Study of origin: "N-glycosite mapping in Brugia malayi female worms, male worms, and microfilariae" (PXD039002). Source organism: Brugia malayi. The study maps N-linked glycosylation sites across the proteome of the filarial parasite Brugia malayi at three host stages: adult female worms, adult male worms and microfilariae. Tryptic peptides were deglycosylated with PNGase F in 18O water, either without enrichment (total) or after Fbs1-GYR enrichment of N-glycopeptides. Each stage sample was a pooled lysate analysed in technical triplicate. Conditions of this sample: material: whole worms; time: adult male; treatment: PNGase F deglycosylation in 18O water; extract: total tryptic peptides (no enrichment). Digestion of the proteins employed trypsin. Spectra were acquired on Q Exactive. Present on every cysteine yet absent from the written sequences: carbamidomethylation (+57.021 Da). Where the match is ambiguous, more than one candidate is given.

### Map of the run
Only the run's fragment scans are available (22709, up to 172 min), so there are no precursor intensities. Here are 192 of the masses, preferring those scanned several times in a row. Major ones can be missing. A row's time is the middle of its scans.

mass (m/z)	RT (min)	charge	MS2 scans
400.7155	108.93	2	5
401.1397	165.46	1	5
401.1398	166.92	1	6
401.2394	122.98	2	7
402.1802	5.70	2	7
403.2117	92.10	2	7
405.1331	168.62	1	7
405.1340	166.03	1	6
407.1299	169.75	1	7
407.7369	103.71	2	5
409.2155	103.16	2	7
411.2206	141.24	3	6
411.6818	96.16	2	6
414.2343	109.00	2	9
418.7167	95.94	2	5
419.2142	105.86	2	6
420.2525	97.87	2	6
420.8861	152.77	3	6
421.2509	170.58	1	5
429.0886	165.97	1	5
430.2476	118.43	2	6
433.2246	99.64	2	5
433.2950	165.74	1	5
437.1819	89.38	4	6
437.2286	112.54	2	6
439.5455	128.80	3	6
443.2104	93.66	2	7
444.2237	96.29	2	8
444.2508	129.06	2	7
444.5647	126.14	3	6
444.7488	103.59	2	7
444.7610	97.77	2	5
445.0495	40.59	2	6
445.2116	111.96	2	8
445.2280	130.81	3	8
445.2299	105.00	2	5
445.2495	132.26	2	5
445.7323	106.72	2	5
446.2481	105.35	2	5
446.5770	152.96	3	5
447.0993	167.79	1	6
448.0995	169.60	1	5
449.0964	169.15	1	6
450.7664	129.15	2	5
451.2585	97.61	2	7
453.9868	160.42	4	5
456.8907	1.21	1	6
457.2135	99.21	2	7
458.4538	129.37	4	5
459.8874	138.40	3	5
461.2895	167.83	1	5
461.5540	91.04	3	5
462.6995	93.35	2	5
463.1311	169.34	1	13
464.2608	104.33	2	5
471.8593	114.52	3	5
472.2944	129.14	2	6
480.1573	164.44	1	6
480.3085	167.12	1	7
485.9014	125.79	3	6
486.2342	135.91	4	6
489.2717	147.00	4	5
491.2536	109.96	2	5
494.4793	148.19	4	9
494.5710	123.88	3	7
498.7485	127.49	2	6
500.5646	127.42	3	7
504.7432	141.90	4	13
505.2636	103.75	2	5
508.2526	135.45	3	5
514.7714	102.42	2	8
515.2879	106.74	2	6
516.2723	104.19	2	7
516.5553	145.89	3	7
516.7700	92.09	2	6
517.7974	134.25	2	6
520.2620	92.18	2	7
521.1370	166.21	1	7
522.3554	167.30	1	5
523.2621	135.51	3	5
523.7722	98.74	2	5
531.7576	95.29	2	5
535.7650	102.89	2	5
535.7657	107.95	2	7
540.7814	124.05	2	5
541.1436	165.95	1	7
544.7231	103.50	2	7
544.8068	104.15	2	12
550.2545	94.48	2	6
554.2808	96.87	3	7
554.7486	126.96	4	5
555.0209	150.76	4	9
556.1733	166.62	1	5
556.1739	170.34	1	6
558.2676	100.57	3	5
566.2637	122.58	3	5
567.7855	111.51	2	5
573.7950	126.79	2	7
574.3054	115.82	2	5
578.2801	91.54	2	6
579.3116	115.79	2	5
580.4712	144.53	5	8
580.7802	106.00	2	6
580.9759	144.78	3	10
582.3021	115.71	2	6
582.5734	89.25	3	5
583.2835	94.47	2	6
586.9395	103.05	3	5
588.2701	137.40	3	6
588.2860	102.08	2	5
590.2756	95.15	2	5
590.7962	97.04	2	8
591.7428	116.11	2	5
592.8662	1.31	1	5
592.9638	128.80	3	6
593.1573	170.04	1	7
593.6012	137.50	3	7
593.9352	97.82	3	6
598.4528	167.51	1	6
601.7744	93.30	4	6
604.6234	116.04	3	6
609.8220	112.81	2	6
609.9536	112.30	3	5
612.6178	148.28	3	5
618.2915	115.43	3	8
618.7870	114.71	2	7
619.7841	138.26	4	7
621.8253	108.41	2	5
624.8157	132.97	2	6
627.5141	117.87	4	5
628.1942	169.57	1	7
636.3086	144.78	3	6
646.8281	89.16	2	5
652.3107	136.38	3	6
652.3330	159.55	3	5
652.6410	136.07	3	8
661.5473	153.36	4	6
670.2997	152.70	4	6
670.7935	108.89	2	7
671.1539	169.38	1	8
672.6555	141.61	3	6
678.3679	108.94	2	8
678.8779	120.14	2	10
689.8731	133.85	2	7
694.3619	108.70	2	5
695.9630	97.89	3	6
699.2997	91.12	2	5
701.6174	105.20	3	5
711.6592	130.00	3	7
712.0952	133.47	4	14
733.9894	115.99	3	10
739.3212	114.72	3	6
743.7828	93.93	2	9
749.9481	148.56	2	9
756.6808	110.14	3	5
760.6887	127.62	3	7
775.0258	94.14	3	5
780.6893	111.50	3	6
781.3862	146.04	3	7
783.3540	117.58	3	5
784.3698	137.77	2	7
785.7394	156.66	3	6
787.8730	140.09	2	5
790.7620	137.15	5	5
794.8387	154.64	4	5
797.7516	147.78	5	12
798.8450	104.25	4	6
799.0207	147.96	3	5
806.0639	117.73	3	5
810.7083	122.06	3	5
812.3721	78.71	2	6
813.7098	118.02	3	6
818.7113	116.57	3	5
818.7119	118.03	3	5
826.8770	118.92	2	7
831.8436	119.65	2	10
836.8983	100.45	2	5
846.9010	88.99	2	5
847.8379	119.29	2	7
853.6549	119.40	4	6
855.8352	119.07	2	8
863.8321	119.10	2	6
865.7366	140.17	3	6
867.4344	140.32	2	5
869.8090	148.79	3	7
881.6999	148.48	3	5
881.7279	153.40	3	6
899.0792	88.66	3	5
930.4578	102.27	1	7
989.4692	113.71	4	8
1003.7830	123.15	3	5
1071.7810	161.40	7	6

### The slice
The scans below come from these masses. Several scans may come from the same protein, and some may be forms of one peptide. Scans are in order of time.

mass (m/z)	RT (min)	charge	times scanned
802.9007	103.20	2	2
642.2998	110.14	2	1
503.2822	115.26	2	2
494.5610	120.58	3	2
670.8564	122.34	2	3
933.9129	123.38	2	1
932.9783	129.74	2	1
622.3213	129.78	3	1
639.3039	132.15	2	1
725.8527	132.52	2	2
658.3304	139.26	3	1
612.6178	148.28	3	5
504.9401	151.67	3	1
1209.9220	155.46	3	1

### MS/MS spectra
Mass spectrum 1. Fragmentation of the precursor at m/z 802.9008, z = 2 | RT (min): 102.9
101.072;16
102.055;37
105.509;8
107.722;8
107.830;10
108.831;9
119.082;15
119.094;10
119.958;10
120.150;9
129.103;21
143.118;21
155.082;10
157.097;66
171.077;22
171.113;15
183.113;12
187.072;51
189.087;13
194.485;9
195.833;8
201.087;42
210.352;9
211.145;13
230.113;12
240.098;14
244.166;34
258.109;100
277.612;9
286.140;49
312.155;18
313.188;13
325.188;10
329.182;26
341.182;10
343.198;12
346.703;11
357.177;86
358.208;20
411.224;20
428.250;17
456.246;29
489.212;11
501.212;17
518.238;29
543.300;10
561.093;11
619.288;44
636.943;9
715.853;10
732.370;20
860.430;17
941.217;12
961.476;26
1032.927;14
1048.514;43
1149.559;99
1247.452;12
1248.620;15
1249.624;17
Likeliest peptide: VGEAVTSTQLTCNPK
Confidence in the match: secure, 99%
Close rivals: nothing close
Fragment ions:
* 101.072 = immonium Q
* 102.055 = immonium E
* 129.103 = a2+
* 143.118 = int. AV-CO
* 157.097 = b2+
* 171.077 = int. TS-H2O
* 171.113 = int. AV
* 187.072 = int. GE
* 189.087 = int. TS
* 201.087 = int. EA
* 230.113 = int. TQ
* 240.098 = int. GEA-H2O
* 244.166 = y2+
* 258.109 = int. GEA
* 286.140 = b3+
* 325.188 = int. TQL-H2O
* 329.182 = a4+
* 341.182 = y3-NH3+
* 343.198 = int. TQL
* 357.177 = b4+
* 358.208 = y3+
* 428.250 = a5+
* 456.246 = b5+
* 489.212 = int. LTCN
* 501.212 = y4-NH3+
* 518.238 = y4+
* 619.288 = y5+
* 715.853 = y13-H2O++
* 732.370 = y6+
* 860.430 = y7+
* 961.476 = y8+
* 1048.514 = y9+
* 1149.559 = y10+
* 1248.620 = y11+
* 1249.624 = y11+ M+1

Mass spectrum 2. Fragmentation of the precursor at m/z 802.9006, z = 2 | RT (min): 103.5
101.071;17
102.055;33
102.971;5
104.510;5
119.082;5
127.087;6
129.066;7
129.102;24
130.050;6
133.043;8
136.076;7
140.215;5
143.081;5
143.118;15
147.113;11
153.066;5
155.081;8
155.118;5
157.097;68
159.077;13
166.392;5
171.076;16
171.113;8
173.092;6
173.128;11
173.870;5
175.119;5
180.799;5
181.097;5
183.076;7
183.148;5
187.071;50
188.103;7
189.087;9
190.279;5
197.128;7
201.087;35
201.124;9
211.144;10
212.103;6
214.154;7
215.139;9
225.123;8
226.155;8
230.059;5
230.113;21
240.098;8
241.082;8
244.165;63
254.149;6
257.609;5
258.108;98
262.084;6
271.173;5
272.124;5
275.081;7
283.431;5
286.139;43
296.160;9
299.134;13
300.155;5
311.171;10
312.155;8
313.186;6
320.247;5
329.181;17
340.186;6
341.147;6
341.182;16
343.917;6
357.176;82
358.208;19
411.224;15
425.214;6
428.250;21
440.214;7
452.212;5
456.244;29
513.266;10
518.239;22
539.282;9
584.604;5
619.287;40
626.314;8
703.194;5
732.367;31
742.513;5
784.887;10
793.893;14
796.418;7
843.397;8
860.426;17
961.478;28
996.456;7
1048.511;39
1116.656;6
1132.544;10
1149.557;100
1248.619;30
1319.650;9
Same precursor as scan 1. Recurring here: that scan's y4+, y5+, y6+, y7+, y8+, y9+, y10+ and y11+.
Likeliest peptide: VGEAVTSTQLTCNPK
Confidence in the match: secure, 99%
Close rivals: nothing close
Fragment ions:
* 101.071 = immonium Q
* 102.055 = immonium E
* 129.102 = a2+
* 133.043 = immonium C(cam)
* 143.118 = int. AV-CO
* 147.113 = y1+
* 157.097 = b2+
* 159.077 = int. GE-CO
* 171.076 = int. TS-H2O
* 171.113 = int. AV
* 173.092 = int. EA-CO
* 173.128 = int. VT-CO
* 183.076 = int. EA-H2O
* 187.071 = int. GE
* 189.087 = int. TS
* 197.128 = int. LT-H2O
* 201.087 = int. EA
* 201.124 = int. VT
* 212.103 = int. NP
* 215.139 = int. LT
* 226.155 = y2-H2O+
* 230.113 = int. TQ
* 240.098 = int. GEA-H2O
* 244.165 = y2+
* 258.108 = int. GEA
* 262.084 = int. TC
* 275.081 = int. CN
* 286.139 = b3+
* 300.155 = int. EAV
* 329.181 = a4+
* 341.182 = y3-NH3+
* 357.176 = b4+
* 358.208 = y3+
* 428.250 = a5+
* 456.244 = b5+
* 518.239 = y4+
* 539.282 = b6-H2O+
* 619.287 = y5+
* 626.314 = b7-H2O+
* 732.367 = y6+
* 793.893 = parent-H2O++
* 843.397 = y7-NH3+
* 860.426 = y7+
* 961.478 = y8+
* 1048.511 = y9+
* 1149.557 = y10+
* 1248.619 = y11+
* 1319.650 = y12+

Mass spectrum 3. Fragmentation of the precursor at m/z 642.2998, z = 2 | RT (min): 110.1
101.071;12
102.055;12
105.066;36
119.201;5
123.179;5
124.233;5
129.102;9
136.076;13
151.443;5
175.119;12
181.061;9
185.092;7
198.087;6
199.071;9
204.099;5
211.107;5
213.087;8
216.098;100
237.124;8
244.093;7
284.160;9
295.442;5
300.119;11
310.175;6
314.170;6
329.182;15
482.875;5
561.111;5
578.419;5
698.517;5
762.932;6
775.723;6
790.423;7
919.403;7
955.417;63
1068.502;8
Likeliest peptide: SQLPDSMSGAYK
Confidence in the match: probable, 90%
Close rivals: nothing close
Fragment ions:
* 101.071 = immonium Q
* 129.102 = y1-H2O+
* 136.076 = immonium Y
* 185.092 = int. PD-CO
* 198.087 = b2-H2O+
* 199.071 = b2-NH3+
* 213.087 = int. PD
* 216.098 = b2+
* 300.119 = int. PDS
* 310.175 = y2+
* 329.182 = b3+
* 955.417 = y9+
* 1068.502 = y10+

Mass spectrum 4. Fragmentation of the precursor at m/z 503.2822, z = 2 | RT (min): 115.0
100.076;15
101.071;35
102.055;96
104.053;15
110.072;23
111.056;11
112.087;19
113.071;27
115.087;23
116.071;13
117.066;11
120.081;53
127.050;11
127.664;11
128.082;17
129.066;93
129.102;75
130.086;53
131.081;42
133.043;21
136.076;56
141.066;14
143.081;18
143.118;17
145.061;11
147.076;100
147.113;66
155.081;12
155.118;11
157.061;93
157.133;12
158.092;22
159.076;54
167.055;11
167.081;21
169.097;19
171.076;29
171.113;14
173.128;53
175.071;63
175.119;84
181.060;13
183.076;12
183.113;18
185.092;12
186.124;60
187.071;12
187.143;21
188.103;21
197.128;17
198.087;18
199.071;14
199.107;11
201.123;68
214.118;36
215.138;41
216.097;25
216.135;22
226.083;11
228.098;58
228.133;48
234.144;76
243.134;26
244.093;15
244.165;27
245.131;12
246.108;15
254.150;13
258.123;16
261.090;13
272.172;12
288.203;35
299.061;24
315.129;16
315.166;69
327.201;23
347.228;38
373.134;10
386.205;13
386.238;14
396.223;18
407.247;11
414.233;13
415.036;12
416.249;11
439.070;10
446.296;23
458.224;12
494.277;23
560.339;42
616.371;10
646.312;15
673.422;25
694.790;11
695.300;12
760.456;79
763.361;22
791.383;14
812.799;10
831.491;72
Likeliest peptide: SSASINVLSK
Confidence in the match: secure, 99%
Close rivals: nothing close
Fragment ions:
* 129.102 = y1-H2O+
* 130.086 = y1-NH3+
* 147.076 = a2+
* 147.113 = y1+
* 157.061 = b2-H2O+
* 175.071 = b2+
* 216.135 = y2-H2O+
* 228.098 = b3-H2O+
* 234.144 = y2+
* 246.108 = b3+
* 315.129 = b4-H2O+
* 315.166 = int. SIN
* 327.201 = int. INV
* 347.228 = y3+
* 386.205 = int. ASIN
* 407.247 = y8-H2O++
* 414.233 = int. SINV
* 416.249 = y8++
* 446.296 = y4+
* 494.277 = parent-H2O++
* 560.339 = y5+
* 673.422 = y6+
* 760.456 = y7+
* 831.491 = y8+

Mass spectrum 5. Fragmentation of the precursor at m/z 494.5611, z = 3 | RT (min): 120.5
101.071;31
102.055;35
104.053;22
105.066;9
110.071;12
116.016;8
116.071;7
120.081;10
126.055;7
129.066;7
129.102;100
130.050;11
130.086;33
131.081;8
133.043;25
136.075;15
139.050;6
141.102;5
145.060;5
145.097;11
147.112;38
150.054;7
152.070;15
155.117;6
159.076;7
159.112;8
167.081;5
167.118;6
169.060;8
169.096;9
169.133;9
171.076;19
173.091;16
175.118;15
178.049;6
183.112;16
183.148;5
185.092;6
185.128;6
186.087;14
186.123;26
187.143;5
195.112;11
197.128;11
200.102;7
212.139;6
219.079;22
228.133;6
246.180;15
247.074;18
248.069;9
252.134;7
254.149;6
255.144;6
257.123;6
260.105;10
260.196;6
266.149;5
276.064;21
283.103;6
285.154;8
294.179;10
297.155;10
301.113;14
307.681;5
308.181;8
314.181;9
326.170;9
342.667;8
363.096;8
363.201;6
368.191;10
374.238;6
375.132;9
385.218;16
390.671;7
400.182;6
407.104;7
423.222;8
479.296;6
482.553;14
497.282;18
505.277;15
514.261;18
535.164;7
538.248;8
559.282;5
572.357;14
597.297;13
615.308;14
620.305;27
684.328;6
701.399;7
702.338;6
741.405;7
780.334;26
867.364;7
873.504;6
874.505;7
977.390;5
Likeliest peptide: KGQAETSCDMQVK
Confidence in the match: secure, 99%
Close rivals: nothing close
Fragment ions:
* 101.071 = immonium Q
* 102.055 = immonium E
* 104.053 = immonium M
* 129.102 = y1-H2O+
* 130.086 = y1-NH3+
* 133.043 = immonium C(cam)
* 147.112 = y1+
* 169.096 = b2-NH3+
* 186.123 = b2+
* 246.180 = y2+
* 257.123 = int. GQA
* 297.155 = b3-NH3+
* 314.181 = b3+
* 342.667 = b7-H2O++
* 363.096 = int. SCD
* 368.191 = b4-NH3+
* 374.238 = y3+
* 375.132 = int. DMQ
* 385.218 = b4+
* 390.671 = y6++
* 407.104 = int. CDM
* 505.277 = y4+
* 514.261 = b5+
* 535.164 = int. CDMQ
* 597.297 = b6-H2O+
* 615.308 = b6+
* 620.305 = y5+
* 684.328 = b7-H2O+
* 702.338 = b7+
* 780.334 = y6+
* 867.364 = y7+
* 977.390 = b9+

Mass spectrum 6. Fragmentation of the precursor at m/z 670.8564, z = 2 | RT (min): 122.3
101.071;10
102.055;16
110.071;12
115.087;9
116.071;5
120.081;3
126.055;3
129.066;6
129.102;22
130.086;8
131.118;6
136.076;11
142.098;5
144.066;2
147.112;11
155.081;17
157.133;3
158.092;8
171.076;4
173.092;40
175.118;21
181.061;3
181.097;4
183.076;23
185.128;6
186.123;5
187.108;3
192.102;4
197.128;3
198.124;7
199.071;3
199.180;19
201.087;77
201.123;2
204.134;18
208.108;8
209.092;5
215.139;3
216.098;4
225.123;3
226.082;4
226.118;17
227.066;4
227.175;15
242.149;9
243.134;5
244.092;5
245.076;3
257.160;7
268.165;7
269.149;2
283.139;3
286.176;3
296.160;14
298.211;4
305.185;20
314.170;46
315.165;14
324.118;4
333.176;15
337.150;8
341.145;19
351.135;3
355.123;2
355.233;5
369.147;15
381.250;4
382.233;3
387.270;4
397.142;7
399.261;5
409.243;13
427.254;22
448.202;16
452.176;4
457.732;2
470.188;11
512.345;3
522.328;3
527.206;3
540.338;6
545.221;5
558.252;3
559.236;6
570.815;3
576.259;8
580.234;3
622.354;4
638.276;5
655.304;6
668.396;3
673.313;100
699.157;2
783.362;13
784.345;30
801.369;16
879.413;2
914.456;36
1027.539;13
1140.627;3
Likeliest peptide: EALLLQPQDEGK
Confidence in the match: secure, 99%
Close rivals: nothing close
Fragment ions:
* 101.071 = immonium Q
* 102.055 = a1+
* 129.102 = y1-H2O+
* 130.086 = y1-NH3+
* 147.112 = y1+
* 157.133 = int. AL-CO
* 173.092 = a2+
* 183.076 = b2-H2O+
* 185.128 = int. AL
* 186.123 = y2-H2O+
* 187.108 = y2-NH3+
* 198.124 = int. QP-CO
* 199.180 = int. LL-CO
* 201.087 = b2+
* 204.134 = y2+
* 216.098 = int. QD-CO
* 226.118 = int. QP
* 227.066 = int. DE-H2O
* 227.175 = int. LL
* 242.149 = int. LQ
* 244.092 = int. QD
* 245.076 = int. DE
* 286.176 = a3+
* 296.160 = b3-H2O+
* 298.211 = int. ALL
* 314.170 = b3+
* 315.165 = y3-H2O+
* 333.176 = y3+
* 341.145 = int. PQD
* 355.233 = int. LLQ
* 399.261 = a4+
* 409.243 = b4-H2O+
* 427.254 = b4+
* 448.202 = y4+
* 457.732 = y8++
* 470.188 = int. PQDE
* 512.345 = a5+
* 522.328 = b5-H2O+
* 527.206 = int. PQDEG
* 540.338 = b5+
* 558.252 = y5-H2O+
* 559.236 = y5-NH3+
* 570.815 = y10++
* 576.259 = y5+
* 655.304 = y6-H2O+
* 668.396 = b6+
* 673.313 = y6+
* 783.362 = y7-H2O+
* 784.345 = y7-NH3+
* 801.369 = y7+
* 914.456 = y8+
* 1027.539 = y9+
* 1140.627 = y10+

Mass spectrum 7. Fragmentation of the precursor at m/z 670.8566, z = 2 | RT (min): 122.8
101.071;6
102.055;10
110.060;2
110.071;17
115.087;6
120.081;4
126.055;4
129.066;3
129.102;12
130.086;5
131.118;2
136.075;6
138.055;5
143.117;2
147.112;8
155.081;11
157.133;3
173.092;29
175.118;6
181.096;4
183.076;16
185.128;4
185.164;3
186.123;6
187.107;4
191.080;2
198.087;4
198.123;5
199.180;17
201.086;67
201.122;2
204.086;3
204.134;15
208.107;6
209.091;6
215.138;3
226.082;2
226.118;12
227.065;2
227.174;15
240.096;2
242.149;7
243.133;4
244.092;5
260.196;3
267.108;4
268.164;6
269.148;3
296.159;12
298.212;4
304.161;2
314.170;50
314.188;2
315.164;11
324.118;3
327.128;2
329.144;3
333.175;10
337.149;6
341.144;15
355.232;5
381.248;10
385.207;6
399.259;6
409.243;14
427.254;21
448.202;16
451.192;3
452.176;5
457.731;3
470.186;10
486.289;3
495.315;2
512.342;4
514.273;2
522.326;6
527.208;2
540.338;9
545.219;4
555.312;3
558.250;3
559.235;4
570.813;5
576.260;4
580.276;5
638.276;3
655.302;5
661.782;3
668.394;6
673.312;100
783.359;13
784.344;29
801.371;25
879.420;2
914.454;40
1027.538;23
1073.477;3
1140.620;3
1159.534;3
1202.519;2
The same precursor as scan 6. Recurring here: scan 6's y5+, y6+, y7+, y8+, y8++, y9+, y10+ and y10++.
Likeliest peptide: EALLLQPQDEGK
Confidence in the match: secure, 99%
Close rivals: nothing close
Fragment ions:
* 101.071 = immonium Q
* 102.055 = a1+
* 129.102 = y1-H2O+
* 130.086 = y1-NH3+
* 147.112 = y1+
* 157.133 = int. AL-CO
* 173.092 = a2+
* 183.076 = b2-H2O+
* 185.128 = int. AL
* 186.123 = y2-H2O+
* 187.107 = y2-NH3+
* 198.123 = int. QP-CO
* 199.180 = int. LL-CO
* 201.086 = b2+
* 204.134 = y2+
* 226.118 = int. QP
* 227.174 = int. LL
* 242.149 = int. LQ
* 244.092 = int. QD
* 296.159 = b3-H2O+
* 298.212 = int. ALL
* 314.170 = b3+
* 315.164 = y3-H2O+
* 333.175 = y3+
* 341.144 = int. PQD
* 355.232 = int. LLQ
* 399.259 = a4+
* 409.243 = b4-H2O+
* 427.254 = b4+
* 448.202 = y4+
* 457.731 = y8++
* 470.186 = int. PQDE
* 512.342 = a5+
* 514.273 = y9++
* 522.326 = b5-H2O+
* 527.208 = int. PQDEG
* 540.338 = b5+
* 558.250 = y5-H2O+
* 559.235 = y5-NH3+
* 570.813 = y10++
* 576.260 = y5+
* 655.302 = y6-H2O+
* 668.394 = b6+
* 673.312 = y6+
* 783.359 = y7-H2O+
* 784.344 = y7-NH3+
* 801.371 = y7+
* 914.454 = y8+
* 1027.538 = y9+
* 1140.620 = y10+

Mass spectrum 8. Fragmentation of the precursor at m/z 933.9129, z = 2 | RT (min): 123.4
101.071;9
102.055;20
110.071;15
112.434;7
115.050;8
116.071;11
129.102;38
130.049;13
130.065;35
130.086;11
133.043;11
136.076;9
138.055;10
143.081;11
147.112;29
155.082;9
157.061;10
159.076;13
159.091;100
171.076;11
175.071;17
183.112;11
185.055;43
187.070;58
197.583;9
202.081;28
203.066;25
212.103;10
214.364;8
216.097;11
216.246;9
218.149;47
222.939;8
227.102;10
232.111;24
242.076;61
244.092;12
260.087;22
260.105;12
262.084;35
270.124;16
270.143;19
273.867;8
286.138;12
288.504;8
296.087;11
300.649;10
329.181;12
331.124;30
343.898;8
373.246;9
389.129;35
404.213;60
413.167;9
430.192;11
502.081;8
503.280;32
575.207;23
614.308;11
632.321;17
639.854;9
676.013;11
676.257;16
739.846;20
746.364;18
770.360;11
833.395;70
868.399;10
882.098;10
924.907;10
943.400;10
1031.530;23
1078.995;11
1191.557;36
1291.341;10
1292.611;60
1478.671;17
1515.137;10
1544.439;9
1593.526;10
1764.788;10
Likeliest peptide: DSGEWTCVVSNEVGEAK
Confidence in the match: secure, 99%
Close rivals: nothing close
Fragment ions:
* 102.055 = immonium E
* 129.102 = y1-H2O+
* 130.086 = y1-NH3+
* 133.043 = immonium C(cam)
* 147.112 = y1+
* 159.076 = int. GE-CO
* 159.091 = immonium W
* 175.071 = a2+
* 185.055 = b2-H2O+
* 187.070 = int. GE
* 202.081 = int. SN
* 203.066 = b2+
* 216.097 = int. NE-CO
* 218.149 = y2+
* 232.111 = int. CV-CO
* 242.076 = b3-H2O+
* 244.092 = int. NE
* 260.087 = b3+
* 260.105 = int. CV
* 262.084 = int. TC
* 286.138 = int. EVG
* 329.181 = y3-H2O+
* 331.124 = int. SNE
* 389.129 = b4+
* 404.213 = y4+
* 430.192 = int. VSNE
* 503.280 = y5+
* 575.207 = b5+
* 614.308 = y6-H2O+
* 632.321 = y6+
* 676.257 = b6+
* 739.846 = y13++
* 746.364 = y7+
* 833.395 = y8+
* 924.907 = parent-H2O++
* 1031.530 = y10+
* 1191.557 = y11+
* 1292.611 = y12+

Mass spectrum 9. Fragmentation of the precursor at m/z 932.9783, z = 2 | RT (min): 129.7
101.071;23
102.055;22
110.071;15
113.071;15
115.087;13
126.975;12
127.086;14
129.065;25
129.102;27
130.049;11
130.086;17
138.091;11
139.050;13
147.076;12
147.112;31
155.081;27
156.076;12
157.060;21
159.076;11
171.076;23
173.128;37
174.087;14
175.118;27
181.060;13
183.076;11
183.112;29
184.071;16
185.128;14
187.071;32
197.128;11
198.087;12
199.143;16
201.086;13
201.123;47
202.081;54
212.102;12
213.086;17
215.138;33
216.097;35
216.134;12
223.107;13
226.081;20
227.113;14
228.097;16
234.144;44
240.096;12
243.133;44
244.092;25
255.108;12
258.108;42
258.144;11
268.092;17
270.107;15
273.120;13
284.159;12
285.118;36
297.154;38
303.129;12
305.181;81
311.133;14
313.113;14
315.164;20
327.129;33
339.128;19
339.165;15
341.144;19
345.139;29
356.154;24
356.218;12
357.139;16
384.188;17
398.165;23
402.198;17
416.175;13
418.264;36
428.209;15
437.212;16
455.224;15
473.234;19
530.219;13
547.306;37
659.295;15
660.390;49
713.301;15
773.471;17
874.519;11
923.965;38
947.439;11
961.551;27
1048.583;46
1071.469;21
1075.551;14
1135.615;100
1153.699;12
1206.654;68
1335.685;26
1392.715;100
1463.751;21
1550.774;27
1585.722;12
Likeliest peptide: VTNSAGEASSSTILEIASK
Confidence in the match: secure, 99%
Close rivals: nothing close
Fragment ions:
* 101.071 = int. AG-CO
* 102.055 = immonium E
* 129.065 = int. AG
* 129.102 = y1-H2O+
* 130.086 = y1-NH3+
* 147.112 = y1+
* 159.076 = int. SA
* 173.128 = a2+
* 174.087 = int. NS-CO
* 183.076 = int. EA-H2O
* 183.112 = b2-H2O+
* 184.071 = int. NS-H2O
* 185.128 = int. IA
* 187.071 = int. GE
* 197.128 = int. TI-H2O
* 198.087 = int. TN-H2O
* 201.086 = int. EA
* 201.123 = b2+
* 202.081 = int. NS
* 215.138 = int. TI
* 216.097 = int. TN
* 216.134 = y2-H2O+
* 234.144 = y2+
* 240.096 = int. AGE-H2O
* 243.133 = int. LE
* 255.108 = int. NSA-H2O
* 258.108 = int. AGE
* 273.120 = int. NSA
* 285.118 = int. TNS-H2O
* 297.154 = b3-H2O+
* 303.129 = int. TNS
* 305.181 = y3+
* 315.164 = b3+
* 345.139 = int. SAGE
* 356.218 = int. ILE
* 384.188 = b4-H2O+
* 402.198 = b4+
* 418.264 = y4+
* 455.224 = b5-H2O+
* 473.234 = b5+
* 547.306 = y5+
* 659.295 = b7+
* 660.390 = y6+
* 713.301 = b8-NH3+
* 773.471 = y7+
* 874.519 = y8+
* 923.965 = parent-H2O++
* 961.551 = y9+
* 1048.583 = y10+
* 1135.615 = y11+
* 1206.654 = y12+
* 1335.685 = y13+
* 1392.715 = y14+
* 1463.751 = y15+
* 1550.774 = y16+

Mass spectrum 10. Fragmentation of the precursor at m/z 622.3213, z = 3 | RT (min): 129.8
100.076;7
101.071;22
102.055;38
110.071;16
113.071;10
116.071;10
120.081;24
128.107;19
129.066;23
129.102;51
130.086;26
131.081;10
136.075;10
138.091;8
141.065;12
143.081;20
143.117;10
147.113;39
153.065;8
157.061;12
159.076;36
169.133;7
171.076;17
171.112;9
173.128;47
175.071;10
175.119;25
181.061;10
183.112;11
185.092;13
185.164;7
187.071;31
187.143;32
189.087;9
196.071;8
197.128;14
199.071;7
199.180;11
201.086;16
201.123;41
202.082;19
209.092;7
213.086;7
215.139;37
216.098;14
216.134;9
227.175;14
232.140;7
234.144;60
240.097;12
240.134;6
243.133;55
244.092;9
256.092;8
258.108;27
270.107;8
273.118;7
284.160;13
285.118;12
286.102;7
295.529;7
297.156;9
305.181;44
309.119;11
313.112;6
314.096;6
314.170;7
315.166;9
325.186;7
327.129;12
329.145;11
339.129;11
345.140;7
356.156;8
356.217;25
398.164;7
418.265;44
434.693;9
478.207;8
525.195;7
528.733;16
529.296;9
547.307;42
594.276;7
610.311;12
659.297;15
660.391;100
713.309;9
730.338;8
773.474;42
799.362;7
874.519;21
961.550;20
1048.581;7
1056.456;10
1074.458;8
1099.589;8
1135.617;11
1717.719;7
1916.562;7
The same neutral mass as scan 9, at another charge and at about the same time. The peaks in common include that scan's y4+, y5+, y6+, y7+, y8+, y9+, y10+ and y11+.
Likeliest peptide: VTNSAGEASSSTILEIASK
Confidence in the match: secure, 99%
Close rivals: nothing close
Fragment ions:
* 102.055 = immonium E
* 129.102 = y1-H2O+
* 130.086 = y1-NH3+
* 147.113 = y1+
* 173.128 = a2+
* 183.112 = b2-H2O+
* 201.123 = b2+
* 216.098 = int. SAG
* 216.134 = y2-H2O+
* 234.144 = y2+
* 240.097 = int. AGE-H2O
* 258.108 = int. AGE
* 273.118 = int. NSA
* 297.156 = b3-H2O+
* 305.181 = y3+
* 314.170 = int. EIA
* 315.166 = b3+
* 329.145 = int. AGEA
* 345.140 = int. SAGE
* 356.217 = int. ILE
* 418.265 = y4+
* 529.296 = y5-H2O+
* 547.307 = y5+
* 659.297 = b7+
* 660.391 = y6+
* 713.309 = b8-NH3+
* 730.338 = b8+
* 773.474 = y7+
* 799.362 = b9-H2O+
* 874.519 = y8+
* 961.550 = y9+
* 1048.581 = y10+
* 1074.458 = b12-H2O+
* 1135.617 = y11+

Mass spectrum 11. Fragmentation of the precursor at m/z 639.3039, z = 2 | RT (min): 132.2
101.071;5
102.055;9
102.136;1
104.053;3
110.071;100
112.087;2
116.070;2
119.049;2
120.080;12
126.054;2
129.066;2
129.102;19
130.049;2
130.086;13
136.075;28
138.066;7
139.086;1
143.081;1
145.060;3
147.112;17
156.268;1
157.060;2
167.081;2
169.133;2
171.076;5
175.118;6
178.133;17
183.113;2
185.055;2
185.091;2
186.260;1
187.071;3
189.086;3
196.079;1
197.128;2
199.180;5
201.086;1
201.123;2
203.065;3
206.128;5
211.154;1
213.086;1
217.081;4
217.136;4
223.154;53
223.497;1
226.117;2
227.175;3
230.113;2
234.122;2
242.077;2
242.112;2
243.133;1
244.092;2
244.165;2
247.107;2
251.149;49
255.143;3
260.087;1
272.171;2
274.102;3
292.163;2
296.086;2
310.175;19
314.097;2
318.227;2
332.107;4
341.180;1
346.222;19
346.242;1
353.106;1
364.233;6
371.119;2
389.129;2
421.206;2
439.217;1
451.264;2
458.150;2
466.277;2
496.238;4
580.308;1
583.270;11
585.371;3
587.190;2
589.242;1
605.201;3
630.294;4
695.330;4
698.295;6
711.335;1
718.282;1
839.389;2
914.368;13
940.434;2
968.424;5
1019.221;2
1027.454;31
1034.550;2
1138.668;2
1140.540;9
Likeliest peptide: HLISEDSGEYK
Confidence in the match: secure, 99%
Close rivals: nothing close
Fragment ions:
* 102.055 = immonium E
* 110.071 = immonium H
* 129.102 = y1-H2O+
* 130.086 = y1-NH3+
* 136.075 = immonium Y
* 145.060 = int. SG
* 147.112 = y1+
* 183.113 = int. IS-H2O
* 185.055 = int. DS-H2O
* 187.071 = int. GE
* 189.086 = int. SE-CO
* 199.180 = int. LI-CO
* 201.123 = int. IS
* 203.065 = int. DS
* 217.081 = int. SE
* 223.154 = a2+
* 227.175 = int. LI
* 242.077 = int. DSG-H2O
* 251.149 = b2+
* 260.087 = int. DSG
* 274.102 = int. SGE
* 292.163 = y2-H2O+
* 310.175 = y2+
* 314.097 = int. SED-H2O
* 332.107 = int. SED
* 346.222 = b3-H2O+
* 364.233 = b3+
* 389.129 = int. EDSG
* 421.206 = y3-H2O+
* 439.217 = y3+
* 451.264 = b4+
* 496.238 = y4+
* 580.308 = b5+
* 583.270 = y5+
* 630.294 = parent-H2O++
* 695.330 = b6+
* 698.295 = y6+
* 839.389 = b8+
* 914.368 = y8+
* 940.434 = a9+
* 968.424 = b9+
* 1027.454 = y9+
* 1140.540 = y10+

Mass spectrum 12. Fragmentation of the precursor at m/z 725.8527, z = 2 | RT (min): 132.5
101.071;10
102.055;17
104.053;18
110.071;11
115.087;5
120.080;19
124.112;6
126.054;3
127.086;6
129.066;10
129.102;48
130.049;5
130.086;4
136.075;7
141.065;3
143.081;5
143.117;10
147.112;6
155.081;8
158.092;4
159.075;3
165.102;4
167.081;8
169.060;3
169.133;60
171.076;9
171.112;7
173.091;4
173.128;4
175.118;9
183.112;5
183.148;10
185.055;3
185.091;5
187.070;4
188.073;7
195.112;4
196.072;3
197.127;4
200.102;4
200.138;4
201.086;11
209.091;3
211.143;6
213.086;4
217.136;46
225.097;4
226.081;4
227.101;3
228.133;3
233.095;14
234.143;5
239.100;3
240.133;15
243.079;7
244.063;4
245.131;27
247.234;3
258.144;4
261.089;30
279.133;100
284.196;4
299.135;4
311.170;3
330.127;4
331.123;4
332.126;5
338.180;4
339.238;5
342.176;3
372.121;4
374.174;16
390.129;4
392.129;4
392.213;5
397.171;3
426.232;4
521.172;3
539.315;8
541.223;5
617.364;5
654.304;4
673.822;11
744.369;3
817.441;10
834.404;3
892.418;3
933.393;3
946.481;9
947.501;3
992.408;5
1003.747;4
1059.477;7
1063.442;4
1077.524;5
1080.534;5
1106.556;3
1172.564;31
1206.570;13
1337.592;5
Likeliest peptide: IMEMEAEKPIPY
Confidence in the match: secure, 99%
Close rivals: nothing close
Fragment ions:
* 102.055 = immonium E
* 104.053 = immonium M
* 136.075 = immonium Y
* 217.136 = a2+
* 245.131 = b2+
* 279.133 = y2+
* 330.127 = int. EAE
* 332.126 = int. MEA
* 339.238 = int. KPI
* 372.121 = int. EME-H2O
* 374.174 = b3+
* 390.129 = int. EME
* 392.129 = int. MEM
* 392.213 = y3+
* 426.232 = int. AEKP
* 521.172 = int. MEME
* 617.364 = y5+
* 817.441 = y7+
* 946.481 = y8+
* 1059.477 = b9+
* 1077.524 = y9+
* 1172.564 = b10+
* 1206.570 = y10+
* 1337.592 = y11+

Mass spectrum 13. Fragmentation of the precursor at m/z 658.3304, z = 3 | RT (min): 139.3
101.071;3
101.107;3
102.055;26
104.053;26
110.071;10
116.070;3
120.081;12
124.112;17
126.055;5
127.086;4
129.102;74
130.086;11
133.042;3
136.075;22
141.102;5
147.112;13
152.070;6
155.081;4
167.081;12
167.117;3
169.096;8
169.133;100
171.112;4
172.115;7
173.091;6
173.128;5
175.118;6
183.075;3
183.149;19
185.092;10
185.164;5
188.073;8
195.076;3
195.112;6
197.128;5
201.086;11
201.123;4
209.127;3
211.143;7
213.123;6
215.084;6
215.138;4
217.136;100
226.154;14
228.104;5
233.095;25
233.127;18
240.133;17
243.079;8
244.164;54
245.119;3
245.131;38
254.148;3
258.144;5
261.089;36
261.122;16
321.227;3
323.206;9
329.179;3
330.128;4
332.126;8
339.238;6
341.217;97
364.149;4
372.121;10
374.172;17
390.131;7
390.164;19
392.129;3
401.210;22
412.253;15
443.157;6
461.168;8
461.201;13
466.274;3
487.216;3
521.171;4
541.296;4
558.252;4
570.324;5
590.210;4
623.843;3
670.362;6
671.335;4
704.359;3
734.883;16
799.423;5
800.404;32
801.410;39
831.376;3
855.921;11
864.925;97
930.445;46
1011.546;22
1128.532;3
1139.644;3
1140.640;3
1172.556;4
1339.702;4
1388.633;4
Compared with scan 12, the neutral mass is about 522.28 Da heavier. Recurring here: scan 12's b2+, b3+ and b10+. Moved by the same mass: scan 12's y2+ to 801.410 (y7+ here), y5+ to 1139.644 (y10+ here).
Likeliest peptide: IMEMEAEKPIPYEAPPK
Confidence in the match: secure, 99%
Close rivals: nothing close
Fragment ions:
* 101.107 = immonium K
* 102.055 = immonium E
* 104.053 = immonium M
* 129.102 = y1-H2O+
* 130.086 = y1-NH3+
* 136.075 = immonium Y
* 141.102 = int. AP-CO
* 147.112 = y1+
* 167.117 = int. PP-CO
* 169.096 = int. AP
* 171.112 = y3++
* 173.091 = int. EA-CO
* 183.075 = int. EA-H2O
* 183.149 = int. PI-CO
* 195.112 = int. PP
* 201.086 = int. EA
* 211.143 = int. PI
* 217.136 = a2+
* 226.154 = y2-H2O+
* 233.095 = int. ME-CO
* 233.127 = int. PY-CO
* 240.133 = int. EK-H2O
* 243.079 = int. ME-H2O
* 244.164 = y2+
* 245.131 = b2+
* 258.144 = int. EK
* 261.089 = int. ME
* 261.122 = int. PY
* 323.206 = y3-H2O+
* 329.179 = int. AEK
* 330.128 = int. EAE
* 332.126 = int. MEA
* 339.238 = int. KPI
* 341.217 = y3+
* 364.149 = int. YEA
* 372.121 = int. EME-H2O
* 374.172 = b3+
* 390.131 = int. EME
* 390.164 = int. PYE
* 392.129 = int. MEM
* 401.210 = y7++
* 412.253 = y4+
* 461.168 = int. EMEA
* 461.201 = int. PYEA
* 521.171 = int. MEME
* 541.296 = y5+
* 558.252 = int. PYEAP
* 570.324 = y10++
* 670.362 = y12++
* 671.335 = int. PIPYEA
* 704.359 = y6+
* 734.883 = y13++
* 800.404 = y14++
* 801.410 = y7+
* 855.921 = y15-H2O++
* 864.925 = y15++
* 930.445 = y16++
* 1011.546 = y9+
* 1139.644 = y10+
* 1140.640 = y10+ M+1
* 1172.556 = b10+

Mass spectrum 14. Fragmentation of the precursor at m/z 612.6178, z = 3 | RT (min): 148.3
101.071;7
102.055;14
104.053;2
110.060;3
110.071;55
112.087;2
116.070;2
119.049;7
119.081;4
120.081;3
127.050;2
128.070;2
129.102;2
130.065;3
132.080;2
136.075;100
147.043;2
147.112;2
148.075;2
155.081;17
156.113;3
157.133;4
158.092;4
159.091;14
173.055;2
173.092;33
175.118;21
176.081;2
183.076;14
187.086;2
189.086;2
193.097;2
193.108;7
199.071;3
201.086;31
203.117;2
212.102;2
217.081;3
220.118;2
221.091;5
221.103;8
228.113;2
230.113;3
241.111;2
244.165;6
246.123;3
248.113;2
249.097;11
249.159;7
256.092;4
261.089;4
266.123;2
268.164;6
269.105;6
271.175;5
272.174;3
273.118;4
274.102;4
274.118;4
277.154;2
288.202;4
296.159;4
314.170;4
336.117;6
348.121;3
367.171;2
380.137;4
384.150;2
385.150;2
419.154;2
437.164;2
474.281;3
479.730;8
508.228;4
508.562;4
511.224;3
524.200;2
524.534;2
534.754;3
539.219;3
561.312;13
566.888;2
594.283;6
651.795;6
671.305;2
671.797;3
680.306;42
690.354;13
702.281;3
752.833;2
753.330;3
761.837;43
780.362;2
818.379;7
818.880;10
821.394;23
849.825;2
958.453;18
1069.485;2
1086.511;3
Likeliest peptide: EAIYGDTQHMESWIR
Confidence in the match: secure, 99%
Close rivals: nothing close
Fragment ions:
* 101.071 = immonium Q
* 102.055 = a1+
* 104.053 = immonium M
* 110.071 = immonium H
* 112.087 = immonium R-NH3
* 136.075 = immonium Y
* 158.092 = y1-NH3+
* 159.091 = immonium W
* 173.055 = int. GD
* 173.092 = a2+
* 175.118 = y1+
* 183.076 = b2-H2O+
* 189.086 = int. DT-CO
* 193.097 = int. YG-CO
* 199.071 = int. DT-H2O
* 201.086 = b2+
* 212.102 = int. TQ-H2O
* 217.081 = int. DT
* 221.091 = int. YG
* 230.113 = int. TQ
* 241.111 = int. HM-CO
* 246.123 = int. SW-CO
* 249.159 = int. IY-CO
* 256.092 = int. GDT-H2O
* 261.089 = int. ME
* 266.123 = int. QH
* 269.105 = int. HM
* 271.175 = y2-NH3+
* 274.102 = int. GDT
* 274.118 = int. SW
* 277.154 = int. IY
* 288.202 = y2+
* 296.159 = b3-H2O+
* 314.170 = b3+
* 336.117 = int. YGD
* 348.121 = int. MES
* 367.171 = int. TQH
* 437.164 = int. YGDT
* 474.281 = y3+
* 479.730 = y7++
* 508.228 = b9++
* 534.754 = y8-H2O++
* 561.312 = y4+
* 594.283 = y9++
* 651.795 = y10++
* 671.305 = y11-H2O++
* 671.797 = y11-NH3++
* 680.306 = y11++
* 690.354 = y5+
* 752.833 = y12-H2O++
* 753.330 = y12-NH3++
* 761.837 = y12++
* 818.379 = y13++
* 818.880 = y13++ M+1
* 821.394 = y6+
* 958.453 = y7+
* 1069.485 = y8-NH3+
* 1086.511 = y8+

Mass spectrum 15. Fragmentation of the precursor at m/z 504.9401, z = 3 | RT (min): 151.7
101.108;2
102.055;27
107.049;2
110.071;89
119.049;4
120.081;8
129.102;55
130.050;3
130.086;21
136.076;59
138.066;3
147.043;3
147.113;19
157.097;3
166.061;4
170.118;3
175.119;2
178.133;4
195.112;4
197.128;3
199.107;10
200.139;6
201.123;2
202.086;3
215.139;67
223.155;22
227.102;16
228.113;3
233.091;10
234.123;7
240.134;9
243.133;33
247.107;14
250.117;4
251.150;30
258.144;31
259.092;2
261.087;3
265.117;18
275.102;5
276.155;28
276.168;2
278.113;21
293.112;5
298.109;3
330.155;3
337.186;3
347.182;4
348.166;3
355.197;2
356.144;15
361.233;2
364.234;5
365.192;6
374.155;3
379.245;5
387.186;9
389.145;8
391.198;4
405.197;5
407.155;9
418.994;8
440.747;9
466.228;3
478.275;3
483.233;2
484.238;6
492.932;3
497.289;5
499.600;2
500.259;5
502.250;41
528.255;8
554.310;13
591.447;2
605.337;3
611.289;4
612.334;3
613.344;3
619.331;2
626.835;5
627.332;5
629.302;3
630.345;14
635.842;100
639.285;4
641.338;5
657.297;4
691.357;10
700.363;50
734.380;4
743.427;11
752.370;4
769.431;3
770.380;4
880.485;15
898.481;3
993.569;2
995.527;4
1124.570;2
Likeliest peptide: LEYNLHLKPEEK
Confidence in the match: secure, 99%
Close rivals: nothing close
Fragment ions:
* 101.108 = immonium K
* 102.055 = immonium E
* 110.071 = immonium H
* 129.102 = y1-H2O+
* 130.086 = y1-NH3+
* 136.076 = immonium Y
* 147.113 = y1+
* 199.107 = int. PE-CO
* 215.139 = a2+
* 223.155 = int. LH-CO
* 227.102 = int. PE
* 243.133 = b2+
* 250.117 = int. YN-CO
* 251.150 = int. LH
* 258.144 = y2-H2O+
* 259.092 = int. EE
* 265.117 = int. EY-CO
* 275.102 = int. EY-H2O
* 276.155 = y2+
* 278.113 = int. YN
* 293.112 = int. EY
* 337.186 = int. KPE-H2O
* 355.197 = int. KPE
* 356.144 = int. PEE
* 364.234 = int. LHL
* 365.192 = int. NLH
* 379.245 = int. HLK
* 387.186 = y3-H2O+
* 389.145 = int. EYN-H2O
* 391.198 = int. YNL
* 405.197 = y3+
* 407.155 = int. EYN
* 440.747 = y7++
* 478.275 = int. NLHL
* 484.238 = y4-H2O+
* 497.289 = y8++
* 502.250 = y4+
* 528.255 = int. YNLH
* 554.310 = y9++
* 612.334 = y5-H2O+
* 619.331 = b10++
* 626.835 = y10-H2O++
* 627.332 = y10-NH3++
* 630.345 = y5+
* 635.842 = y10++
* 691.357 = y11-H2O++
* 700.363 = y11++
* 743.427 = y6+
* 752.370 = b6-H2O+
* 770.380 = b6+
* 880.485 = y7+
* 993.569 = y8+

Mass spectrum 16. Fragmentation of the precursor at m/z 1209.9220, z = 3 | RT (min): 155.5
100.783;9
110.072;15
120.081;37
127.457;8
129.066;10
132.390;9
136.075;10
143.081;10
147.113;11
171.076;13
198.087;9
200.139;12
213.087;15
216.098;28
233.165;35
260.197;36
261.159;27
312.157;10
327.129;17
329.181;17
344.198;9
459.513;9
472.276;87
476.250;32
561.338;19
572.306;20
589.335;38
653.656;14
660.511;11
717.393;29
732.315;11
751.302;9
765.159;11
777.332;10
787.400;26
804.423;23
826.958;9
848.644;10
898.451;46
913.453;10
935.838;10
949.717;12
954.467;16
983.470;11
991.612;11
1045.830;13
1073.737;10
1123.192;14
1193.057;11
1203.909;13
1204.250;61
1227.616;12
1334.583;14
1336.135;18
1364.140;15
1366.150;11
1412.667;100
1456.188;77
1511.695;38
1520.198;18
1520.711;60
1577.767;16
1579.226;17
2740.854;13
Likeliest peptide: FLTNIQSPGGDLYEGQPAHFEVTVEPVDDPDLK
Confidence in the match: probable, 90%
Close rivals: nothing close
Fragment ions:
* 110.072 = immonium H
* 120.081 = immonium F
* 136.075 = immonium Y
* 147.113 = y1+
* 198.087 = int. TN-H2O
* 213.087 = int. DP
* 216.098 = int. TN
* 233.165 = a2+
* 260.197 = y2+
* 261.159 = b2+
* 312.157 = int. PVD
* 327.129 = int. PGGD
* 329.181 = int. LTN
* 344.198 = b3-H2O+
* 472.276 = y4+
* 476.250 = b4+
* 561.338 = a5+
* 572.306 = b5-NH3+
* 589.335 = b5+
* 717.393 = b6+
* 787.400 = b7-NH3+
* 804.423 = b7+
* 898.451 = y8+
* 954.467 = y17++
* 1193.057 = y21++
* 1203.909 = parent-H2O+++
* 1204.250 = parent-NH3+++
* 1227.616 = y11+
* 1364.140 = y25++
* 1412.667 = y26++
* 1456.188 = y27++
* 1511.695 = y28-NH3++

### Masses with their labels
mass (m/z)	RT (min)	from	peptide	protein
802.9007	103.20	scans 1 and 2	VGEAVTSTQLTCNPK	Bma-ketn-1
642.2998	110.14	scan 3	SQLPDSMSGAYK	Bma-ketn-1
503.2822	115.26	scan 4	SSASINVLSK	Bma-ketn-1
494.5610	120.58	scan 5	KGQAETSCDMQVK	Bma-ketn-1
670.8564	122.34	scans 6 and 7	EALLLQPQDEGK	Bma-ketn-1
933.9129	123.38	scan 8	DSGEWTCVVSNEVGEAK	Bma-ketn-1
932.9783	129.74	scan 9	VTNSAGEASSSTILEIASK	Bma-ketn-1
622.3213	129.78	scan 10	VTNSAGEASSSTILEIASK	Bma-ketn-1
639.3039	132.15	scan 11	HLISEDSGEYK	Bma-ketn-1
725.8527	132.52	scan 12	IMEMEAEKPIPY	Bma-ketn-1
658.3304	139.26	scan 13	IMEMEAEKPIPYEAPPK	Bma-ketn-1
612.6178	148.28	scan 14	EAIYGDTQHMESWIR	Bma-ketn-1
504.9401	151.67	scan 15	LEYNLHLKPEEK	Bma-ketn-1
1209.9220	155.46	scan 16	FLTNIQSPGGDLYEGQPAHFEVTVEPVDDPDLK	Bma-ketn-1

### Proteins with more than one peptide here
- Scans 1, 2, 3, 4, 5, 6, 7, 8, 9, 10, 11, 12, 13, 14, 15 and 16: 13 peptides of Prion-like-, putative (Bma-ketn-1, A0A4E9FQM8). These scans cover residues 3087-3101, 3125-3157, 3193-3219, 3235-3251, 3333-3363, 3370-3381, 3471-3485, 3492-3503, 3607-3619 and 3726-3736 of its 4897 residues.